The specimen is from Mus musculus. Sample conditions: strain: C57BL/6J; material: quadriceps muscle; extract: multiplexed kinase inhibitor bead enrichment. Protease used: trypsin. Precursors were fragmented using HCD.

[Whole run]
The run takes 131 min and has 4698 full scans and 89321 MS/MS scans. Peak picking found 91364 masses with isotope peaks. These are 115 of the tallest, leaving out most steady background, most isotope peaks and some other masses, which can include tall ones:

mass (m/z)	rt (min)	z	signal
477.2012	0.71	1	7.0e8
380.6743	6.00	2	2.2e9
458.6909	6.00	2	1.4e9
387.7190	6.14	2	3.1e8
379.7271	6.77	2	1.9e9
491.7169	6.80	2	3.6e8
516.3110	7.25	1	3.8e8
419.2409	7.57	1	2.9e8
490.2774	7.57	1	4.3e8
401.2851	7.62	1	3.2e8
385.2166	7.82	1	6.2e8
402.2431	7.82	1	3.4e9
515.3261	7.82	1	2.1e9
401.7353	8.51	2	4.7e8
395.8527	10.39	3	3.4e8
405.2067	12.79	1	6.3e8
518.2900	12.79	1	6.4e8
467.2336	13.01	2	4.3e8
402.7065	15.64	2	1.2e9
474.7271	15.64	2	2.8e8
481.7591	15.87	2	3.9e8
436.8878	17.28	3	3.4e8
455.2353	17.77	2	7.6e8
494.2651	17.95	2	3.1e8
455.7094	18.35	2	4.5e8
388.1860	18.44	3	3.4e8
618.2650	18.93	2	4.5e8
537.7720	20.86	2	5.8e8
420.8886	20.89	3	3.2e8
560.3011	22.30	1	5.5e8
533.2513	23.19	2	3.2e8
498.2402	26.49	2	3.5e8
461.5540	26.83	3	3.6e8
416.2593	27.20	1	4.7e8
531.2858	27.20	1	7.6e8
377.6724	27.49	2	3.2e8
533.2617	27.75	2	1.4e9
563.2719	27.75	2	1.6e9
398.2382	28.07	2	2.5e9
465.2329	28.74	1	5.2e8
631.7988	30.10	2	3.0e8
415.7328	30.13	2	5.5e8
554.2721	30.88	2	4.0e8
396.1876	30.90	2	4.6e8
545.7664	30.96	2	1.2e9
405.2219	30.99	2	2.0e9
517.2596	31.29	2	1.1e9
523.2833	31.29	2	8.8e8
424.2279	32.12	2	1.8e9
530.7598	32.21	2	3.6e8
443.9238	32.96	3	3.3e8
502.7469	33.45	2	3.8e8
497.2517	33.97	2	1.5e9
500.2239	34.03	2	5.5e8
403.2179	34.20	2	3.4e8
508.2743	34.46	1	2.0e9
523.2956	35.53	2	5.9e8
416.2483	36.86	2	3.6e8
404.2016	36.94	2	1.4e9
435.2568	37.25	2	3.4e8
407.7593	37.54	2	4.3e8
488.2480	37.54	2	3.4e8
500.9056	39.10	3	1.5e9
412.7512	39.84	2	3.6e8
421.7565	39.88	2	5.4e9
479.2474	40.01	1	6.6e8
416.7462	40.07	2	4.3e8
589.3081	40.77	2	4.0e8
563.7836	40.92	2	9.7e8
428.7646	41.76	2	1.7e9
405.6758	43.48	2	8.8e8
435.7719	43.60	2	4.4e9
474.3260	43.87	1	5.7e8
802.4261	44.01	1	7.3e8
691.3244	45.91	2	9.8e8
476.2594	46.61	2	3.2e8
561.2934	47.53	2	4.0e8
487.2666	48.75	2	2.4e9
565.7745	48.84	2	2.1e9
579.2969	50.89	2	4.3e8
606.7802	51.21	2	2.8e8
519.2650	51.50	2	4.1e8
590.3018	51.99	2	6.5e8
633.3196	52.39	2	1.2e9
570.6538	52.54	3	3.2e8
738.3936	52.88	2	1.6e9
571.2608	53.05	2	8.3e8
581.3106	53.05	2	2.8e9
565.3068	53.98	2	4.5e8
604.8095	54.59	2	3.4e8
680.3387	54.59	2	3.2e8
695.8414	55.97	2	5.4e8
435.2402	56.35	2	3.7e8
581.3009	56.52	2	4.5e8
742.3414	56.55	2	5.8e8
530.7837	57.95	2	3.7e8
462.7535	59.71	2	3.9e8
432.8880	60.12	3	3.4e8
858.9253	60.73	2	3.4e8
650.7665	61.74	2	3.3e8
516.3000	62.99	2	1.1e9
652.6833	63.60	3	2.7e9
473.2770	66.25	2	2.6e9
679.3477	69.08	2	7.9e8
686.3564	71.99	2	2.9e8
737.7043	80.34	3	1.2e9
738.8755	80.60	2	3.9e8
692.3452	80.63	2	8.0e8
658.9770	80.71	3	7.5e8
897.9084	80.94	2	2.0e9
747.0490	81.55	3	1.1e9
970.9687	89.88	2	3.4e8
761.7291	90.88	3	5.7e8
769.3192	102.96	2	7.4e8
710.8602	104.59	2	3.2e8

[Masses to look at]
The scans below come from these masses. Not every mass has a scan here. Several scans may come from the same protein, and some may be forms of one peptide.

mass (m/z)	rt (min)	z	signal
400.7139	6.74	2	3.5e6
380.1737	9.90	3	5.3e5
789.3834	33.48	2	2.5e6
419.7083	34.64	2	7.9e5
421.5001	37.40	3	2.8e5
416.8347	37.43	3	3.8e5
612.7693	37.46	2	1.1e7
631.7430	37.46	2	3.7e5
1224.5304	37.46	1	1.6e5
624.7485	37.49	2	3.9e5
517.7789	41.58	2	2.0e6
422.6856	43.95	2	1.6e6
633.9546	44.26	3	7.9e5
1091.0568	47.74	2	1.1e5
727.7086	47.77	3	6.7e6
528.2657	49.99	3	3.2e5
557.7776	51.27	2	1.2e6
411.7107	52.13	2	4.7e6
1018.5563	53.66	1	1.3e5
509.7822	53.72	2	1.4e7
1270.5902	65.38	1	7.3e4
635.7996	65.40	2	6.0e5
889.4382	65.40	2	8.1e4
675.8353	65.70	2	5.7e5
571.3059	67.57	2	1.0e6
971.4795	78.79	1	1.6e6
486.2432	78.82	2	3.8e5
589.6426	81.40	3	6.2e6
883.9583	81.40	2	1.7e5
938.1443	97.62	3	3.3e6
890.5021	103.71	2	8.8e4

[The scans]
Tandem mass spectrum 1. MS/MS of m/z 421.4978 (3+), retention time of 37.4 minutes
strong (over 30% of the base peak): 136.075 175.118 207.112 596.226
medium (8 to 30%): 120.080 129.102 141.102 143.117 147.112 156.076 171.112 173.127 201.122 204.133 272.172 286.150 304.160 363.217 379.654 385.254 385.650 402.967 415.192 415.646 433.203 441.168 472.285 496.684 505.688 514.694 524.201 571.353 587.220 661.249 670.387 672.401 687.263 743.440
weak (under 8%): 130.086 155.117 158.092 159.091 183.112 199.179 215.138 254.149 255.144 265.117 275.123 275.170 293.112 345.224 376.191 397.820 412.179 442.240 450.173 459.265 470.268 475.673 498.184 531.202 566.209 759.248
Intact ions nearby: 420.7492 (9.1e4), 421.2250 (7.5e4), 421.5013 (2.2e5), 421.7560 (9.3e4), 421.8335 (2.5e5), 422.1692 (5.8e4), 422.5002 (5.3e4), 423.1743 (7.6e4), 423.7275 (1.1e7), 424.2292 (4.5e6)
Plausible peptides:
#1 AYEEIADEER with a calcium ion in place of two protons (+37.947 Da); the site is not settled (90%)
Protein: Myomesin 2 (Myom2, Q14BI5)
Peak assignments: 136.075: immonium Y; 158.092: y1-NH3; 175.118: y1; 207.112: a2; 265.117: internal YE-CO; 286.150: y2-H2O; 293.112: internal YE; 304.160: y2; 385.650: y6²⁺; 397.820: y9³⁺; 415.192: y3-H2O; 433.203: y3; 441.168: y7-H2O²⁺; 450.173: y7²⁺; 505.688: y8-H2O²⁺; 514.694: y8²⁺; 587.220: y9-H2O²⁺; 596.226: y9²⁺

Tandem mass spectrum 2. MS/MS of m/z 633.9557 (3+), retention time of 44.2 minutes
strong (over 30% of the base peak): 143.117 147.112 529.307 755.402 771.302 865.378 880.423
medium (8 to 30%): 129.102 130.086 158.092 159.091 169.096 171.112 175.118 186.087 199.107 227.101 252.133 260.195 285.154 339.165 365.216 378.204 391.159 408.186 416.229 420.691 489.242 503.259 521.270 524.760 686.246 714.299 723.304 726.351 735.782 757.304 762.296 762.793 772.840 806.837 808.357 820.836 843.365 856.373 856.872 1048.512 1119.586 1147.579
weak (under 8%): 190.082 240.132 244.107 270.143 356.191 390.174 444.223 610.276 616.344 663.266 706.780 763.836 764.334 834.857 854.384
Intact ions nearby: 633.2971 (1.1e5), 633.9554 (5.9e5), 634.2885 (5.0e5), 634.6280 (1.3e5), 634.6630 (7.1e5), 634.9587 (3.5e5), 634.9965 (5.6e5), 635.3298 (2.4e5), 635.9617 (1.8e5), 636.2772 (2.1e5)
Plausible peptides:
#1 AVNAVGTSENSQESEVIK and a calcium ion in place of two protons (+37.947 Da), position not fixed by the fragments (40%)
#2 another sequence or form (60%)
Protein: Myomesin 2 (Myom2, Q14BI5), if the peptide is right
Peak assignments: 129.102: y1-H2O; 130.086: y1-NH3; 143.117: a2; 147.112: y1; 171.112: b2; 260.195: y2; 285.154: b3; 339.165: b4-NH3; 356.191: b4; 610.276: y17³⁺; 714.299: y13-H2O²⁺; 723.304: y13²⁺; 763.836: y14-H2O²⁺; 764.334: y14-H2O²⁺ 13C; 772.840: y14²⁺; 808.357: y15²⁺; 856.373: y16-H2O²⁺; 856.872: y16-NH3²⁺; 865.378: y16²⁺

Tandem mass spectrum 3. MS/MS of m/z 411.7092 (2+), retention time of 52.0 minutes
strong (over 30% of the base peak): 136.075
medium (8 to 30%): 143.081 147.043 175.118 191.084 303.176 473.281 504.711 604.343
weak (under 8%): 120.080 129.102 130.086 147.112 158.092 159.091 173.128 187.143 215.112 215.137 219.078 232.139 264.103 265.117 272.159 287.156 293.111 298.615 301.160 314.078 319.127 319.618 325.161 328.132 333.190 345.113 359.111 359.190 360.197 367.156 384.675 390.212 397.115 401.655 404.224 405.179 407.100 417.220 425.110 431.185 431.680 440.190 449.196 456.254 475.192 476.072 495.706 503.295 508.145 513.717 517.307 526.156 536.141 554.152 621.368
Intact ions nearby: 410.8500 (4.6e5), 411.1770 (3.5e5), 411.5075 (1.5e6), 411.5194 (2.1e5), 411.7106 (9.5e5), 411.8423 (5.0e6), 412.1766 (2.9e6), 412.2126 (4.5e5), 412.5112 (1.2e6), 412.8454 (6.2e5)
Plausible peptides:
#1 SMTLGWK (85%)
#2 another sequence or form (15%)
Protein: Myomesin 2 (Myom2, Q14BI5)
Peak assignments: 129.102: y1-H2O; 130.086: y1-NH3; 147.112: y1; 159.091: immonium W; 191.084: a2; 219.078: b2; 333.190: y2; 359.190: y6-H2O²⁺; 390.212: y3; 503.295: y4; 604.343: y5

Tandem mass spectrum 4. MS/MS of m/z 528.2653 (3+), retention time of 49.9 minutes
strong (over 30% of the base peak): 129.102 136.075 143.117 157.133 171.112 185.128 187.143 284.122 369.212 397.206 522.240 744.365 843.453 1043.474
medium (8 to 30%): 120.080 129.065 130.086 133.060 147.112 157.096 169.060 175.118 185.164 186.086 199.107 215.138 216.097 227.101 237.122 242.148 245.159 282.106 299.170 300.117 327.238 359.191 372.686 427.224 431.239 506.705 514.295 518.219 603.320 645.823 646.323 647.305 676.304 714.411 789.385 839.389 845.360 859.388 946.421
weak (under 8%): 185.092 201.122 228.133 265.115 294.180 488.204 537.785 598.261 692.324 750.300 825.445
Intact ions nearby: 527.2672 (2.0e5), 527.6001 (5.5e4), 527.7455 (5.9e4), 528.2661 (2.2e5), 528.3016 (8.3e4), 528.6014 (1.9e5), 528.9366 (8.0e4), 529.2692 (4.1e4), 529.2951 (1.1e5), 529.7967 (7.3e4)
Plausible peptides:
#1 LAGIGQPSDPSEHFK (99%)
Protein: Myomesin 2 (Myom2, Q14BI5)
Peak assignments: 120.080: immonium F; 129.102: y1-H2O; 130.086: y1-NH3; 147.112: y1; 157.133: a2; 185.128: b2; 228.133: internal GIG; 242.148: b3; 282.106: internal PSD-H2O; 294.180: y2; 299.170: internal IGQ; 300.117: internal PSD; 372.686: y6²⁺; 431.239: y3; 522.240: y9²⁺; 598.261: internal PSEHF; 647.305: y5; 744.365: y6; 859.388: y7; 946.421: y8; 1043.474: y9

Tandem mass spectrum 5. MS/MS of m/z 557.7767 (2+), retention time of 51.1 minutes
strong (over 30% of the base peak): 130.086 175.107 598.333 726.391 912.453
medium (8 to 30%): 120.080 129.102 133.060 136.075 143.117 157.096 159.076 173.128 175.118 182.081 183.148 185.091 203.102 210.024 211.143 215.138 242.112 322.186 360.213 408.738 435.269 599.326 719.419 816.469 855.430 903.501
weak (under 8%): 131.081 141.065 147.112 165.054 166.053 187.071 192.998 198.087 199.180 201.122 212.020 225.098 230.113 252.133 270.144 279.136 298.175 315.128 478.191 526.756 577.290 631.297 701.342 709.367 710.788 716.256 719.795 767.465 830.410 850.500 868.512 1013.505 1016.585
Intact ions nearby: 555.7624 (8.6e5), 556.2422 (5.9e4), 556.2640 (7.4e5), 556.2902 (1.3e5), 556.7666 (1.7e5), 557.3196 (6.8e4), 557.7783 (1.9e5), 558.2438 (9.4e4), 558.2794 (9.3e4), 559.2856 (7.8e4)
Plausible peptides:
#1 TTGEQYIFR (99%)
Protein: Myomesin 2 (Myom2, Q14BI5)
Peak assignments: 120.080: immonium F; 131.081: internal TG-CO; 136.075: immonium Y; 141.065: internal TG-H2O; 159.076: internal TG; 175.107: a2; 175.118: y1; 185.091: b2-H2O; 187.071: internal GE; 203.102: b2; 242.112: b3-H2O; 315.128: internal GEQ; 322.186: y2; 435.269: y3; 478.191: internal GEQY; 598.333: y4; 709.367: y5-NH3; 726.391: y5; 855.430: y6; 912.453: y7; 1013.505: y8

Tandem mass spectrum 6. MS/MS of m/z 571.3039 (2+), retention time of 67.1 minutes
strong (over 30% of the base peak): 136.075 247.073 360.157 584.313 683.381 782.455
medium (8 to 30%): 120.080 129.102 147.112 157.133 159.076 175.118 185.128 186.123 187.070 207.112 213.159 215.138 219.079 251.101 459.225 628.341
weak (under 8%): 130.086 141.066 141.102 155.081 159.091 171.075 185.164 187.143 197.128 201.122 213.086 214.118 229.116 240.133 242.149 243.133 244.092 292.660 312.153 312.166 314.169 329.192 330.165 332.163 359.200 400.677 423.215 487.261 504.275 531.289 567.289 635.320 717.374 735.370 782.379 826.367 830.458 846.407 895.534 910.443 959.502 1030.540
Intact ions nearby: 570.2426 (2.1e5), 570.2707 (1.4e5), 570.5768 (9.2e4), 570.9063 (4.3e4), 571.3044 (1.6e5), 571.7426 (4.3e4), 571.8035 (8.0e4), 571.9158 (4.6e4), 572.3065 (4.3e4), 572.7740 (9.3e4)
Plausible peptides:
#1 DMIVVPSAPGR (99%)
Protein: Myomesin 2 (Myom2, Q14BI5)
Peak assignments: 141.066: internal SA-H2O; 155.081: internal PG; 159.076: internal SA; 175.118: y1; 185.164: internal IV-CO; 197.128: internal VP; 213.159: internal IV; 219.079: a2; 247.073: b2; 292.660: y6²⁺; 312.166: y3-NH3; 329.192: y3; 332.163: a3; 360.157: b3; 459.225: b4; 487.261: y5; 567.289: y6-NH3; 584.313: y6; 683.381: y7; 782.455: y8; 895.534: y9

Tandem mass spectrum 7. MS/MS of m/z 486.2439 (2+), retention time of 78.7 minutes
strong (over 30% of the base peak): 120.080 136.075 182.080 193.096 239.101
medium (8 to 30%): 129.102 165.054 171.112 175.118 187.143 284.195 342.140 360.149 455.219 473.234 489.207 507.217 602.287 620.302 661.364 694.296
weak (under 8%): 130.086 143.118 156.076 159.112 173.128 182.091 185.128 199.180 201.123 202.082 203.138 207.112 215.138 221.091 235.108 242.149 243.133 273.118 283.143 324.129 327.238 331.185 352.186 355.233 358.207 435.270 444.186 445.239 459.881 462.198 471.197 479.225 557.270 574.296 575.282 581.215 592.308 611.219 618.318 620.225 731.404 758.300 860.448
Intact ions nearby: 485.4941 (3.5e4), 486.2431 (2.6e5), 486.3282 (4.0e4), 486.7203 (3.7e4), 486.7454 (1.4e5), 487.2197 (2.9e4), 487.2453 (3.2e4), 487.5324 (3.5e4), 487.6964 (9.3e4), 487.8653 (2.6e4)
Plausible peptides:
#1 FSGGSAIIGY (99%)
Protein: Myomesin 2 (Myom2, Q14BI5)
Peak assignments: 120.080: immonium F; 136.075: immonium Y; 143.118: internal IG-CO; 171.112: internal IG; 182.080: y1; 185.128: internal AI; 202.082: internal SGG; 207.112: a2; 221.091: y2-H2O; 235.108: b2; 239.101: y2; 273.118: internal GGSA; 284.195: internal IIG; 352.186: y3; 355.233: internal AIIG; 479.225: a6; 489.207: b6-H2O; 507.217: b6; 592.308: a7; 602.287: b7-H2O; 620.302: b7

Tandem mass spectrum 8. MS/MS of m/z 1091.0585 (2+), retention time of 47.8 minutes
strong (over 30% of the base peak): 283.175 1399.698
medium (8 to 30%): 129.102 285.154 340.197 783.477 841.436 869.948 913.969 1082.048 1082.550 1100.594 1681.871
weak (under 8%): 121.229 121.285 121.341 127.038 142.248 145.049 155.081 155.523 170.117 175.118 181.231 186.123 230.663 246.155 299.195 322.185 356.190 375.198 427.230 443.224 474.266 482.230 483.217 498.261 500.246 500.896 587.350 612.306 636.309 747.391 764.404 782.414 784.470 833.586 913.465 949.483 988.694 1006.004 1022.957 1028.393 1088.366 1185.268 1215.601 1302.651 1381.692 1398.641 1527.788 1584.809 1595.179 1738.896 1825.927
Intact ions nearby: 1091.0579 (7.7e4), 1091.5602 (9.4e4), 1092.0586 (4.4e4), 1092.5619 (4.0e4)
Plausible peptides:
#1 AVNASGPGKPSDTSEPVLVEAR (99%)
Protein: Myomesin 2 (Myom2, Q14BI5)
Peak assignments: 155.081: internal GP; 175.118: y1; 186.123: internal GK; 246.155: y2; 283.175: internal PGK; 285.154: b3; 340.197: internal GPGK; 356.190: b4; 375.198: y3; 443.224: b5; 474.266: y4; 482.230: b6-H2O; 483.217: b6-NH3; 500.246: b6; 587.350: y5; 636.309: b8-H2O; 764.404: y14²⁺; 782.414: b9; 783.477: y7; 841.436: y16²⁺; 869.948: y17²⁺; 913.465: y18²⁺; 913.969: y18²⁺ 13C; 949.483: b11-NH3; 1006.004: y20²⁺; 1082.048: precursor-H2O²⁺; 1082.550: precursor-NH3²⁺; 1100.594: y10; 1215.601: y11; 1302.651: y12; 1381.692: y13-H2O; 1398.641: b15; 1399.698: y13; 1527.788: y14; 1584.809: y15; 1681.871: y16; 1738.896: y17; 1825.927: y18

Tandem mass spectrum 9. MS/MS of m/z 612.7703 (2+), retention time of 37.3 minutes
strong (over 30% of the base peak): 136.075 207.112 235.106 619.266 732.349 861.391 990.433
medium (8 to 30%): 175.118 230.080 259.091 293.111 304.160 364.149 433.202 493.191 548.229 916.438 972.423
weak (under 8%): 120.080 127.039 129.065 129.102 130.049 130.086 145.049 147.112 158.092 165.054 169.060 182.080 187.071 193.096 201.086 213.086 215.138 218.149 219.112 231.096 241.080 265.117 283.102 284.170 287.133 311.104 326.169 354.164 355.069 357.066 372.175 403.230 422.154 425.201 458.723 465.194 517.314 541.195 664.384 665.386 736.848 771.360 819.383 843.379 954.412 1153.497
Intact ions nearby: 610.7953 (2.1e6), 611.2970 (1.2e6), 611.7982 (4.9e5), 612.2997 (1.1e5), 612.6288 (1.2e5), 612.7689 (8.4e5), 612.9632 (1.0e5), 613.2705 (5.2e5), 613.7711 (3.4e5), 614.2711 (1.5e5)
Against scan 1, the neutral mass is about 37.95 Da lighter. Shared peaks include scan 1's y1, y2 and y3.
Plausible peptides:
#1 AYEEIADEER (99%)
Protein: Myomesin 2 (Myom2, Q14BI5)
Peak assignments: 136.075: immonium Y; 158.092: y1-NH3; 175.118: y1; 187.071: internal AD; 207.112: a2; 231.096: internal EE-CO; 235.106: b2; 241.080: internal EE-H2O; 259.091: internal EE; 265.117: internal YE-CO; 287.133: y2-NH3; 293.111: internal YE; 304.160: y2; 354.164: internal EEI-H2O; 364.149: b3; 372.175: internal EEI; 422.154: internal YEE; 433.202: y3; 465.194: a4; 493.191: b4; 548.229: y4; 619.266: y5; 732.349: y6; 843.379: y7-H2O; 861.391: y7; 972.423: y8-H2O; 990.433: y8; 1153.497: y9

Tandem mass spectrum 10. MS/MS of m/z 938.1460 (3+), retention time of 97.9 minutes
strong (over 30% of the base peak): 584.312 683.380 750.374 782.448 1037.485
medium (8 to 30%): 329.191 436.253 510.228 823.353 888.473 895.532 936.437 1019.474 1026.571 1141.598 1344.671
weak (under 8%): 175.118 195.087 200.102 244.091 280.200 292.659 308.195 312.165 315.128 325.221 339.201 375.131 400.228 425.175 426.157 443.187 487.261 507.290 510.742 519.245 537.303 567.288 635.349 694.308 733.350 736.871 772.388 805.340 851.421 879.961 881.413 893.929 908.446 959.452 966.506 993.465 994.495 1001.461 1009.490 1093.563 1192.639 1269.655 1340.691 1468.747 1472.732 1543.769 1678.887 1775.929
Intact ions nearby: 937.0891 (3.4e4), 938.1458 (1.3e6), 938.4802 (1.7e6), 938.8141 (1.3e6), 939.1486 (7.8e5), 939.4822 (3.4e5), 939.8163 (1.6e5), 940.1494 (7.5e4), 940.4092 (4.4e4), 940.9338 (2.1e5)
Relative to scan 6, the neutral mass is about 1670.82 Da heavier. The peaks in common include scan 6's y1, y3, y5, y6, y6²⁺, y7, y8 and y9.
Plausible peptides:
#1 HGLSDPSEITPPIQAQDMIVVPSAPGR (99%)
Protein: Myomesin 2 (Myom2, Q14BI5)
Peak assignments: 175.118: y1; 195.087: b2; 200.102: internal QA; 244.091: internal QD; 292.659: y6²⁺; 308.195: internal PPI; 312.165: y3-NH3; 315.128: internal AQD; 329.191: y3; 339.201: internal PIQ; 375.131: internal QDM; 400.228: y4; 436.253: internal PPIQ; 443.187: internal QAQD; 487.261: y5; 507.290: internal PPIQA; 510.228: b5; 519.245: b10²⁺; 567.288: y6-NH3; 584.312: y6; 635.349: internal PPIQAQ; 683.380: y7; 694.308: b7; 736.871: b14²⁺; 772.388: b15²⁺; 782.448: y8; 805.340: b8-H2O; 823.353: b8; 879.961: y17-NH3²⁺; 888.473: y17²⁺; 893.929: b17²⁺; 895.532: y9; 908.446: a9; 936.437: b9; 959.452: b18²⁺; 1009.490: a10; 1019.474: b10-H2O; 1026.571: y10; 1037.485: b10; 1141.598: y11; 1269.655: y12; 1340.691: y13; 1344.671: b13; 1468.747: y14; 1472.732: b14; 1543.769: b15; 1678.887: y16; 1775.929: y17

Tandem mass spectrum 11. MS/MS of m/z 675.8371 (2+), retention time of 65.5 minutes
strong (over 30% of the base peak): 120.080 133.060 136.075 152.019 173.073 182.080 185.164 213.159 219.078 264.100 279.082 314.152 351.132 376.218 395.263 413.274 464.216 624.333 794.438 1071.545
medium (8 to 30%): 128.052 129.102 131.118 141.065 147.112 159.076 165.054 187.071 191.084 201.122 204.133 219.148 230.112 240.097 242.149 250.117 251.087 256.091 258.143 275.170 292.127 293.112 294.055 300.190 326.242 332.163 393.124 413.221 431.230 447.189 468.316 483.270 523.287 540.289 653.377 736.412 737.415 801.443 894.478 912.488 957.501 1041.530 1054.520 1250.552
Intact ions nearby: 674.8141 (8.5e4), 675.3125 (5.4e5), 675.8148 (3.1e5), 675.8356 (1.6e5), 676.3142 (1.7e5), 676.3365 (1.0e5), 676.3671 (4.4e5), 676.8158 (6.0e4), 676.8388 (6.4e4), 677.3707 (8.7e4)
Plausible peptides:
#1 FVVHGLTTGEQY (95%)
Protein: Myomesin 2 (Myom2, Q14BI5)
Peak assignments: 120.080: immonium F; 136.075: immonium Y; 182.080: y1; 219.148: a2; 292.127: y2-H2O; 293.112: y2-NH3; 483.270: b4; 540.289: b5; 653.377: b6; 736.412: b7-H2O; 894.478: b9-H2O; 912.488: b9; 1041.530: b10

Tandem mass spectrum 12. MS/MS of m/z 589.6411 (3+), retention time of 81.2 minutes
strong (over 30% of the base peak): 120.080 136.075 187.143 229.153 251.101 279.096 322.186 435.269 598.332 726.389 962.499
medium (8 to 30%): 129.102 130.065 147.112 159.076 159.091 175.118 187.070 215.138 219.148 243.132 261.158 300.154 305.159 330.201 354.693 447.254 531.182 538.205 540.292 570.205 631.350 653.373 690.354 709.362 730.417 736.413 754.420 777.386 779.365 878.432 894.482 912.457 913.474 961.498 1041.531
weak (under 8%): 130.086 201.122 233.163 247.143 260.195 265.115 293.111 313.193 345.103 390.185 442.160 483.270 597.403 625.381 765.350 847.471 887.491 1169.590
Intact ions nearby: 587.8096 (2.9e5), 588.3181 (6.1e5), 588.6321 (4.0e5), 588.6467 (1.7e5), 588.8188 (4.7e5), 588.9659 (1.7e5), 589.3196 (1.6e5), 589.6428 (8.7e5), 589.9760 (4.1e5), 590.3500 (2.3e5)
Compared with scan 11, this peptide measures about 416.24 Da heavier. Recurring here: that scan's b4, b5, b6 and b10. Shifted by that mass: scan 11's y1 to 598.332 (y4 here).
Plausible peptides:
#1 FVVHGLTTGEQYIFR (99%)
Protein: Myomesin 2 (Myom2, Q14BI5)
Peak assignments: 120.080: immonium F; 136.075: immonium Y; 175.118: y1; 219.148: a2; 247.143: b2; 305.159: y2-NH3; 322.186: y2; 435.269: y3; 483.270: b4; 540.292: b5; 598.332: y4; 625.381: a6; 653.373: b6; 709.362: y5-NH3; 726.389: y5; 736.413: b7-H2O; 754.420: b7; 894.482: b9-H2O; 912.457: y7; 1041.531: b10; 1169.590: b11

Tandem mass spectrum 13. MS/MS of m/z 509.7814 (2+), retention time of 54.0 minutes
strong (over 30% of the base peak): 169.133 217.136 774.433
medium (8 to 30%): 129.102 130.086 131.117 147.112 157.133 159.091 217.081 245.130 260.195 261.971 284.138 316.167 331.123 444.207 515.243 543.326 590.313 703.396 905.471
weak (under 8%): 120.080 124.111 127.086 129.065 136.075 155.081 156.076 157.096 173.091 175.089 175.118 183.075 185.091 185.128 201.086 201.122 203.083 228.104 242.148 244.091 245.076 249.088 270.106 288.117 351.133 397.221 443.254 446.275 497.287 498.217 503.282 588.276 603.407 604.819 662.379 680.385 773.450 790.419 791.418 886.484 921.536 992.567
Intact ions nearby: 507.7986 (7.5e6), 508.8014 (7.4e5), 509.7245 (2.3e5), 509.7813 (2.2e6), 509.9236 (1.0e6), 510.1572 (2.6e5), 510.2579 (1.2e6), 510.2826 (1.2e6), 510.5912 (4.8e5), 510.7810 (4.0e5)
Plausible peptides:
#1 LMALSNEIK (99%)
Protein: Myomesin 2 (Myom2, Q14BI5)
Peak assignments: 129.102: y1-H2O; 130.086: y1-NH3; 147.112: y1; 157.133: internal AL-CO; 175.089: internal MA-CO; 185.128: internal AL; 201.122: internal LS; 203.083: internal MA; 217.136: a2; 244.091: internal NE; 245.130: b2; 260.195: y2; 316.167: b3; 331.123: internal SNE; 444.207: internal LSNE; 503.282: y4; 590.313: y5; 703.396: y6; 774.433: y7; 905.471: y8
Probably co-isolated: M[+15.9949]TASEALQHPWLK [z=3] - 249.088: b2; 446.275: y3; 543.326: y4; 680.385: y5; 992.567: y8

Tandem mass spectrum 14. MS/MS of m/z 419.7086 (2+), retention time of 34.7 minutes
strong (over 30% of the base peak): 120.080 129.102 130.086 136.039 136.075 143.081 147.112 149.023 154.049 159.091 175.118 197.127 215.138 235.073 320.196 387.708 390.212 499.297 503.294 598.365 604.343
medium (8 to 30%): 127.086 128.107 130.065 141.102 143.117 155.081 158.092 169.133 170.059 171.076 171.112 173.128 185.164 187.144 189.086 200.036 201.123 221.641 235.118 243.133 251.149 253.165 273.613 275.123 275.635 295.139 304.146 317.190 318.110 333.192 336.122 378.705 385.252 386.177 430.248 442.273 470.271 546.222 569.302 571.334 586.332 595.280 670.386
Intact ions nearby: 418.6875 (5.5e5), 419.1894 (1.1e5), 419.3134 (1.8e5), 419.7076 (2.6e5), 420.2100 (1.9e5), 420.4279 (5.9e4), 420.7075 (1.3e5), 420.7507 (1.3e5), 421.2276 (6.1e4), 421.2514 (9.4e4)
Against scan 3, this peptide measures about 16.00 Da heavier. Recurring here: scan 3's y1, y2, y3, y4 and y5. Shifted by that mass: that scan's b2 to 235.073.
Plausible peptides:
#1 SM[+15.9949]TLGWK (99%)
Protein: Myomesin 2 (Myom2, Q14BI5)
Peak assignments: 129.102: y1-H2O; 130.086: y1-NH3; 147.112: y1; 159.091: immonium W; 171.076: b2-CH4SO; 235.073: b2; 318.110: b3-H2O; 333.192: y2; 336.122: b3; 387.708: precursor-CH4SO²⁺; 390.212: y3; 503.294: y4; 586.332: y5-H2O; 604.343: y5

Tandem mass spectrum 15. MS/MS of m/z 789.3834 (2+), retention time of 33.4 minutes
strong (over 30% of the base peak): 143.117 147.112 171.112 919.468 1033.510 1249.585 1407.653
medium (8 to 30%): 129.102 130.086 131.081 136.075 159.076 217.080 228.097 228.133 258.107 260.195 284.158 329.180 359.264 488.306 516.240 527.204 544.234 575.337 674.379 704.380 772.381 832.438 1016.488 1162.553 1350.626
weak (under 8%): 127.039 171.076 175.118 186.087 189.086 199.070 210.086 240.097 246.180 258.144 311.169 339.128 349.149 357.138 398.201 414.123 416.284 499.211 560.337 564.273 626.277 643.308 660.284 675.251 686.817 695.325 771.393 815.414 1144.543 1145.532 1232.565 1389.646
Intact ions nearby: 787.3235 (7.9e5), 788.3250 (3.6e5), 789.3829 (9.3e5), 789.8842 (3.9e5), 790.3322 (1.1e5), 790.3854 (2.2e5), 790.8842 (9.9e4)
Plausible peptides:
#1 AVGTSENSQESEVIK (99%)
Protein: Myomesin 2 (Myom2, Q14BI5)
Peak assignments: 129.102: y1-H2O; 130.086: y1-NH3; 131.081: internal GT-CO; 143.117: a2; 147.112: y1; 159.076: internal GT; 171.076: internal TS-H2O; 171.112: b2; 189.086: internal TS; 199.070: internal SE-H2O; 217.080: internal SE; 228.133: b3; 240.097: internal QE-H2O; 258.107: internal QE; 258.144: internal VGT; 260.195: y2; 311.169: b4-H2O; 329.180: b4; 359.264: y3; 398.201: b5-H2O; 488.306: y4; 575.337: y5; 695.325: y13-H2O²⁺; 704.380: y6; 815.414: y7-NH3; 832.438: y7; 919.468: y8; 1016.488: y9-NH3; 1033.510: y9; 1144.543: y10-H2O; 1145.532: y10-NH3; 1162.553: y10; 1232.565: y11-NH3; 1249.585: y11; 1350.626: y12; 1389.646: y13-H2O; 1407.653: y13

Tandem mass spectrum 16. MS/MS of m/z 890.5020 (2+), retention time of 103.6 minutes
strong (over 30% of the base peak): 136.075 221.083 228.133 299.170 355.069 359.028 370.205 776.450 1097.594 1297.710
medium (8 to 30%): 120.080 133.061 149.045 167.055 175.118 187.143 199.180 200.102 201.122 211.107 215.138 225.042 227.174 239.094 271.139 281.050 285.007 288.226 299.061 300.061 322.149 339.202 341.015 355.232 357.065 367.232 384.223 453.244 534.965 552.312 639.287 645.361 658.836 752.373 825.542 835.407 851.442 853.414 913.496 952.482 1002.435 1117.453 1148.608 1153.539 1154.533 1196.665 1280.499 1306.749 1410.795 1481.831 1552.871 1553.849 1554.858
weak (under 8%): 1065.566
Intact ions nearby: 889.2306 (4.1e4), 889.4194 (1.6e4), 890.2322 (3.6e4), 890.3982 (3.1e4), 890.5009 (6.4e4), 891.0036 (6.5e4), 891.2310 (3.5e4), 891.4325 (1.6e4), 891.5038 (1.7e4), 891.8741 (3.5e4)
Plausible peptides:
#1 VQAALTVPSHPYGITLL (99%)
Protein: Myomesin 2 (Myom2, Q14BI5)
Peak assignments: 136.075: immonium Y; 211.107: b2-NH3; 227.174: y2-H2O; 228.133: b2; 271.139: internal QAA; 299.170: b3; 322.149: internal PSH; 370.205: b4; 384.223: internal QAAL; 639.287: internal PSHPYG; 645.361: internal PYGITL; 776.450: y7; 1097.594: y10; 1196.665: y11; 1297.710: y12; 1410.795: y13; 1481.831: y14; 1552.871: y15

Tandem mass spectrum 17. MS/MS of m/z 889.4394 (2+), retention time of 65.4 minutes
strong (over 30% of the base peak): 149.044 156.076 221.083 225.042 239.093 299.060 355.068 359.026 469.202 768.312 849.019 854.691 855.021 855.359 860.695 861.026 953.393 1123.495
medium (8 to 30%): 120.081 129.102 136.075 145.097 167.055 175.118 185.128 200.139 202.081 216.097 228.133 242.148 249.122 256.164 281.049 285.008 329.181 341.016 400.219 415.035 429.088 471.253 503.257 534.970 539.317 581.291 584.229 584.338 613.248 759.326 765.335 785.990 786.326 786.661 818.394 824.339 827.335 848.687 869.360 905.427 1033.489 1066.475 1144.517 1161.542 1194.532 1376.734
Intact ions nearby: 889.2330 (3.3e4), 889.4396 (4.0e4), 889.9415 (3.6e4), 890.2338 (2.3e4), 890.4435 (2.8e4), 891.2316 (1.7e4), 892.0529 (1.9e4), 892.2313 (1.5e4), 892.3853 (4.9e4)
Plausible peptides:
#1 IAATNLAGIGQPSDPSEH (99%)
Protein: Myomesin 2 (Myom2, Q14BI5)
Peak assignments: 156.076: y1; 185.128: b2; 228.133: internal GIG; 242.148: internal LAG; 256.164: b3; 329.181: internal TNL; 400.219: internal ATNL; 469.202: y4; 471.253: b5; 584.229: y5; 584.338: b6; 768.312: y7; 953.393: y9; 1066.475: y10; 1123.495: y11; 1194.532: y12

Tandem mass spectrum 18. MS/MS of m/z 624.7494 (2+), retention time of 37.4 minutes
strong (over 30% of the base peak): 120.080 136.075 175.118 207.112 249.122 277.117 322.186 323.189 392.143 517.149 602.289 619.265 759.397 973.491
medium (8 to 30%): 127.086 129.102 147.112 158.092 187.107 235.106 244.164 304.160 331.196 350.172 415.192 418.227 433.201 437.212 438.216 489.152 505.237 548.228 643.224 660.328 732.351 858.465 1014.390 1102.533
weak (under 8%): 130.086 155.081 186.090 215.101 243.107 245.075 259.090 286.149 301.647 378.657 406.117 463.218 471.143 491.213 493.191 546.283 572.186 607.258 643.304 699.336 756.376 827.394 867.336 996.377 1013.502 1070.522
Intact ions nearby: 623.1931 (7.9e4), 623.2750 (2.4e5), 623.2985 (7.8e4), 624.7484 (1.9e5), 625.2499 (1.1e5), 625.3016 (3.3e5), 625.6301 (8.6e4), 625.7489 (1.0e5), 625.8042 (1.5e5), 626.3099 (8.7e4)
Against scan 9, this peptide measures about 23.96 Da heavier. The peaks in common include that scan's b2, y1, y2, y3, y4, y5 and y6. Moved by the same mass: that scan's b4 to 517.149, y8 to 1014.390.
Plausible peptides:
#1 AYEEIADEER + an aluminium ion in place of three protons (+23.958 Da) (site open) (90%)
Protein: Myomesin 2 (Myom2, Q14BI5)
Peak assignments: 136.075: immonium Y; 158.092: y1-NH3; 175.118: y1; 207.112: a2; 235.106: b2; 286.149: y2-H2O; 304.160: y2; 415.192: y3-H2O; 433.201: y3; 489.152: a4; 517.149: b4; 548.228: y4; 619.265: y5; 732.351: y6; 867.336: y7-H2O; 996.377: y8-H2O; 1014.390: y8

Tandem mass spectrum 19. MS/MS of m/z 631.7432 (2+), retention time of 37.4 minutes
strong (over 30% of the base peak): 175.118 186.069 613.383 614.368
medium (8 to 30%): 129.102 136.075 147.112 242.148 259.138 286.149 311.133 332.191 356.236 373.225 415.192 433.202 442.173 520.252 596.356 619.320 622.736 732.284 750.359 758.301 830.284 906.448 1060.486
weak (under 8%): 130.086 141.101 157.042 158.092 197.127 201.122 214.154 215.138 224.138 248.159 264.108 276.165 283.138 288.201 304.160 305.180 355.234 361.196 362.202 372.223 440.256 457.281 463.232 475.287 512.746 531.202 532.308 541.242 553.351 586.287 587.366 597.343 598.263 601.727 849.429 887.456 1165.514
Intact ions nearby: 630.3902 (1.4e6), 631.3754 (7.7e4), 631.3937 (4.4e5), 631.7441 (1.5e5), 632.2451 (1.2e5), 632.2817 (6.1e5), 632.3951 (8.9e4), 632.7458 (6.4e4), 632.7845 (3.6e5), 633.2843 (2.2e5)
Plausible peptides: unidentified

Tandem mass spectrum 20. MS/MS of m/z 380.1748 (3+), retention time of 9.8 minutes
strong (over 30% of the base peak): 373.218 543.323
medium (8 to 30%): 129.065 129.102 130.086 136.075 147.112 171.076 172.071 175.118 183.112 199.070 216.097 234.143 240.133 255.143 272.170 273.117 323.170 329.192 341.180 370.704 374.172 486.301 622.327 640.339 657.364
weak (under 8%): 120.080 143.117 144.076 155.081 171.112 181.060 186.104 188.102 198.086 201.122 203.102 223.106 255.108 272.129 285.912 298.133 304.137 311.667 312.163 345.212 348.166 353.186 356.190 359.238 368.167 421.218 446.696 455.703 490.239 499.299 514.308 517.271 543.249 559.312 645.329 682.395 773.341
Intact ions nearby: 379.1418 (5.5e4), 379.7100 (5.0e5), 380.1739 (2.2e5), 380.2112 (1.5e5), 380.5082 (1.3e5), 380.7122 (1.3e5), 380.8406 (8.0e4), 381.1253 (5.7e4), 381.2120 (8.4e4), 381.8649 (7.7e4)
Plausible peptides:
#1 EVHTEGDHSK (85%)
#2 another sequence or form (15%)
Protein: Myomesin 2 (Myom2, Q14BI5)
Peak assignments: 129.102: y1-H2O; 130.086: y1-NH3; 147.112: y1; 186.104: y3²⁺; 201.122: a2; 234.143: y2; 272.129: y5²⁺; 304.137: y8³⁺; 348.166: b3-H2O; 374.172: precursor-H2O³⁺; 446.696: y8-H2O²⁺; 455.703: y8²⁺; 543.249: y5; 773.341: y7

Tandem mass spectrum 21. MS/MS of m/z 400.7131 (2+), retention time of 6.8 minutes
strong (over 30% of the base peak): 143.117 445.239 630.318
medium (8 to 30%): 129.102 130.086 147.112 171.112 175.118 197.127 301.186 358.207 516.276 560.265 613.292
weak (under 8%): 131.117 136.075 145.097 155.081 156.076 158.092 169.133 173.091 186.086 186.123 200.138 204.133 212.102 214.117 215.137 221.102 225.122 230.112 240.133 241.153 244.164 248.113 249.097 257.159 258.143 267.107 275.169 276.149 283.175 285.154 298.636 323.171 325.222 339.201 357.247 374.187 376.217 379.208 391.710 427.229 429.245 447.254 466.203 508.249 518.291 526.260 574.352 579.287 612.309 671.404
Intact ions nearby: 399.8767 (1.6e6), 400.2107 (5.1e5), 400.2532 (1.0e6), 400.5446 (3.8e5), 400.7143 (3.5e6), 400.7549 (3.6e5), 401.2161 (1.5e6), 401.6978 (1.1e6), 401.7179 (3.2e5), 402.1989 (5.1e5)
Relative to scan 8, the neutral mass is about 1380.69 Da lighter. Recurring here: that scan's b3. Moved by the same mass: scan 8's y16 to 301.186 (y3 here), y17 to 358.207 (y4 here), y18 to 445.239 (y5 here).
Plausible peptides:
#1 AVNASGPGK (99%)
Protein: Myomesin 2 (Myom2, Q14BI5)
Peak assignments: 129.102: y1-H2O; 130.086: y1-NH3; 143.117: a2; 147.112: y1; 155.081: internal GP; 158.092: internal NA-CO; 171.112: b2; 186.086: internal NA; 186.123: y2-H2O; 204.133: y2; 212.102: internal GPG; 214.117: y5-H2O²⁺; 257.159: a3; 283.175: y3-H2O; 285.154: b3; 301.186: y3; 358.207: y4; 391.710: precursor-H2O²⁺; 427.229: y5-H2O; 445.239: y5; 516.276: y6; 579.287: b7-H2O; 612.309: y7-H2O; 613.292: y7-NH3; 630.318: y7

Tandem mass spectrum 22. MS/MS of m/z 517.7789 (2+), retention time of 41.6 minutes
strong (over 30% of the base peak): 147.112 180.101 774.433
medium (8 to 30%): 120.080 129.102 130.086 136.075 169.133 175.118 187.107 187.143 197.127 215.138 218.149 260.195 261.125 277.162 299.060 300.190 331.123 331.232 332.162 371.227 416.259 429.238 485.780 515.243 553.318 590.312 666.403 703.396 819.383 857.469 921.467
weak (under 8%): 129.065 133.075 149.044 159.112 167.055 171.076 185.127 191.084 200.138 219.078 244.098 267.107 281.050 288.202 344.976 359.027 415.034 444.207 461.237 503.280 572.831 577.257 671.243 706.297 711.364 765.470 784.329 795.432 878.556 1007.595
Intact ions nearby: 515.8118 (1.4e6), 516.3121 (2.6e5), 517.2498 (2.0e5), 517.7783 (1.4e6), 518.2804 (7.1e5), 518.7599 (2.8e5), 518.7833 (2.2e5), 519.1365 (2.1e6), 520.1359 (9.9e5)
Against scan 13, the neutral mass is about 16.00 Da heavier. Recurring here: that scan's y1, y2, y4, y5, y6 and y7. Moved by the same mass: that scan's b2 to 261.125, b3 to 332.162, y8 to 921.467.
Plausible peptides:
#1 LM[+15.9949]ALSNEIK (99%)
Protein: Myomesin 2 (Myom2, Q14BI5)
Peak assignments: 129.102: y1-H2O; 130.086: y1-NH3; 147.112: y1; 197.127: b2-CH4SO; 260.195: y2; 261.125: b2; 331.123: internal SNE; 332.162: b3; 371.227: y3-H2O; 429.238: y8-CH4SO²⁺; 444.207: internal LSNE; 461.237: y8²⁺; 485.780: precursor-CH4SO²⁺; 503.280: y4; 590.312: y5; 703.396: y6; 711.364: b7-CH4SO; 774.433: y7; 857.469: y8-CH4SO; 921.467: y8

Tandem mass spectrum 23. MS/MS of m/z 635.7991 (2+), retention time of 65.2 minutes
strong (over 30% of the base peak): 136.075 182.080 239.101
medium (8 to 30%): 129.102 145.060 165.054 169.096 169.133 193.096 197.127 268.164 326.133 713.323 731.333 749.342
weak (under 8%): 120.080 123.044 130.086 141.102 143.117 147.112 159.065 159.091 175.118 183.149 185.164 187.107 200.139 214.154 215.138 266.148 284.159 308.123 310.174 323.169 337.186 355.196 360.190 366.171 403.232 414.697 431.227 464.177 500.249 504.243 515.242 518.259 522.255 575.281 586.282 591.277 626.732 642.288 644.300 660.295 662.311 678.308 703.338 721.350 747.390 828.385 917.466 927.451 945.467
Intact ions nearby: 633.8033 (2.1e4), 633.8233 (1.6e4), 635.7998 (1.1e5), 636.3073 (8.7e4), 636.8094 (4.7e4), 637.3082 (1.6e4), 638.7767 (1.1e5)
Plausible peptides:
#1 APVYSGSSPVSGY (99%)
Protein: Myomesin 2 (Myom2, Q14BI5)
Peak assignments: 136.075: immonium Y; 141.102: a2; 145.060: internal SG; 169.096: b2; 169.133: internal PV-CO; 182.080: y1; 187.107: internal VS; 197.127: internal PV; 239.101: y2; 266.148: internal SPV-H2O; 268.164: b3; 284.159: internal SPV; 308.123: y3-H2O; 326.133: y3; 360.190: internal PVY; 403.232: a4; 431.227: b4; 500.249: b5-H2O; 504.243: y5-H2O; 518.259: b5; 522.255: y5; 575.281: b6; 591.277: y6-H2O; 644.300: b7-H2O; 662.311: b7; 678.308: y7-H2O; 721.350: a8; 731.333: b8-H2O; 749.342: b8; 828.385: b9-H2O; 917.466: a10; 927.451: b10-H2O; 945.467: b10

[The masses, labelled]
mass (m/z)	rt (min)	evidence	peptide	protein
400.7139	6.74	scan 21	AVNASGPGK	Myom2
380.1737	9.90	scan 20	EVHTEGDHSK	Myom2
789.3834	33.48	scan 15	AVGTSENSQESEVIK	Myom2
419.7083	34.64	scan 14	SM[+15.9949]TLGWK	Myom2
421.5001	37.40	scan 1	AYEEIADEER plus a calcium ion in place of two protons (+37.947 Da), site not determined	Myom2
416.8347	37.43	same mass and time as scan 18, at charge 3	AYEEIADEER with an aluminium ion in place of three protons (+23.958 Da); the site is not settled	Myom2
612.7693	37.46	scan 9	AYEEIADEER	Myom2
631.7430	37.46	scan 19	no label	-
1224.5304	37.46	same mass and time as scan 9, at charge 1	AYEEIADEER	Myom2
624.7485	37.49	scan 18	AYEEIADEER and an aluminium ion in place of three protons (+23.958 Da), position not fixed by the fragments	Myom2
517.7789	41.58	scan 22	LM[+15.9949]ALSNEIK	Myom2
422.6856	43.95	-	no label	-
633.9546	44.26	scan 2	AVNAVGTSENSQESEVIK with a calcium ion in place of two protons (+37.947 Da) (unlocalised) (only a guess)	Myom2, if the peptide is right
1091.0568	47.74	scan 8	AVNASGPGKPSDTSEPVLVEAR	Myom2
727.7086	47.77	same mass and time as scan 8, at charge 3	AVNASGPGKPSDTSEPVLVEAR	Myom2
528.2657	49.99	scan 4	LAGIGQPSDPSEHFK	Myom2
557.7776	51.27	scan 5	TTGEQYIFR	Myom2
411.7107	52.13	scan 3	SMTLGWK	Myom2
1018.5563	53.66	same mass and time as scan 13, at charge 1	LMALSNEIK	Myom2
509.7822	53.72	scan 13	LMALSNEIK	Myom2
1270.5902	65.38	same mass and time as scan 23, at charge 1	APVYSGSSPVSGY	Myom2
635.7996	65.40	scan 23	APVYSGSSPVSGY	Myom2
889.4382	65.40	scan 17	IAATNLAGIGQPSDPSEH	Myom2
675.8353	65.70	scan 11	FVVHGLTTGEQY	Myom2
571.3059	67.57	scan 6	DMIVVPSAPGR	Myom2
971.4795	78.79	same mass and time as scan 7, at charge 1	FSGGSAIIGY	Myom2
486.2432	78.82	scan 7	FSGGSAIIGY	Myom2
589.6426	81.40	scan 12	FVVHGLTTGEQYIFR	Myom2
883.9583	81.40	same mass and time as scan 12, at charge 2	FVVHGLTTGEQYIFR	Myom2
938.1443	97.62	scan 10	HGLSDPSEITPPIQAQDMIVVPSAPGR	Myom2
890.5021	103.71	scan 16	VQAALTVPSHPYGITLL	Myom2

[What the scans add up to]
- Scans 1, 3, 4, 5, 6, 7, 8, 9, 10, 11, 12, 13, 14, 15, 16, 17, 18, 20, 21, 22 and 23: 17 peptides of Myomesin 2 (Myom2, Q14BI5). These scans cover residues 591-617, 669-683, 689-720, 726-732, 736-745, 785-804, 835-847, 889-910, 946-955, 957-966 and 1004-1012 of its 1463 residues. Scan 2 may belong here too.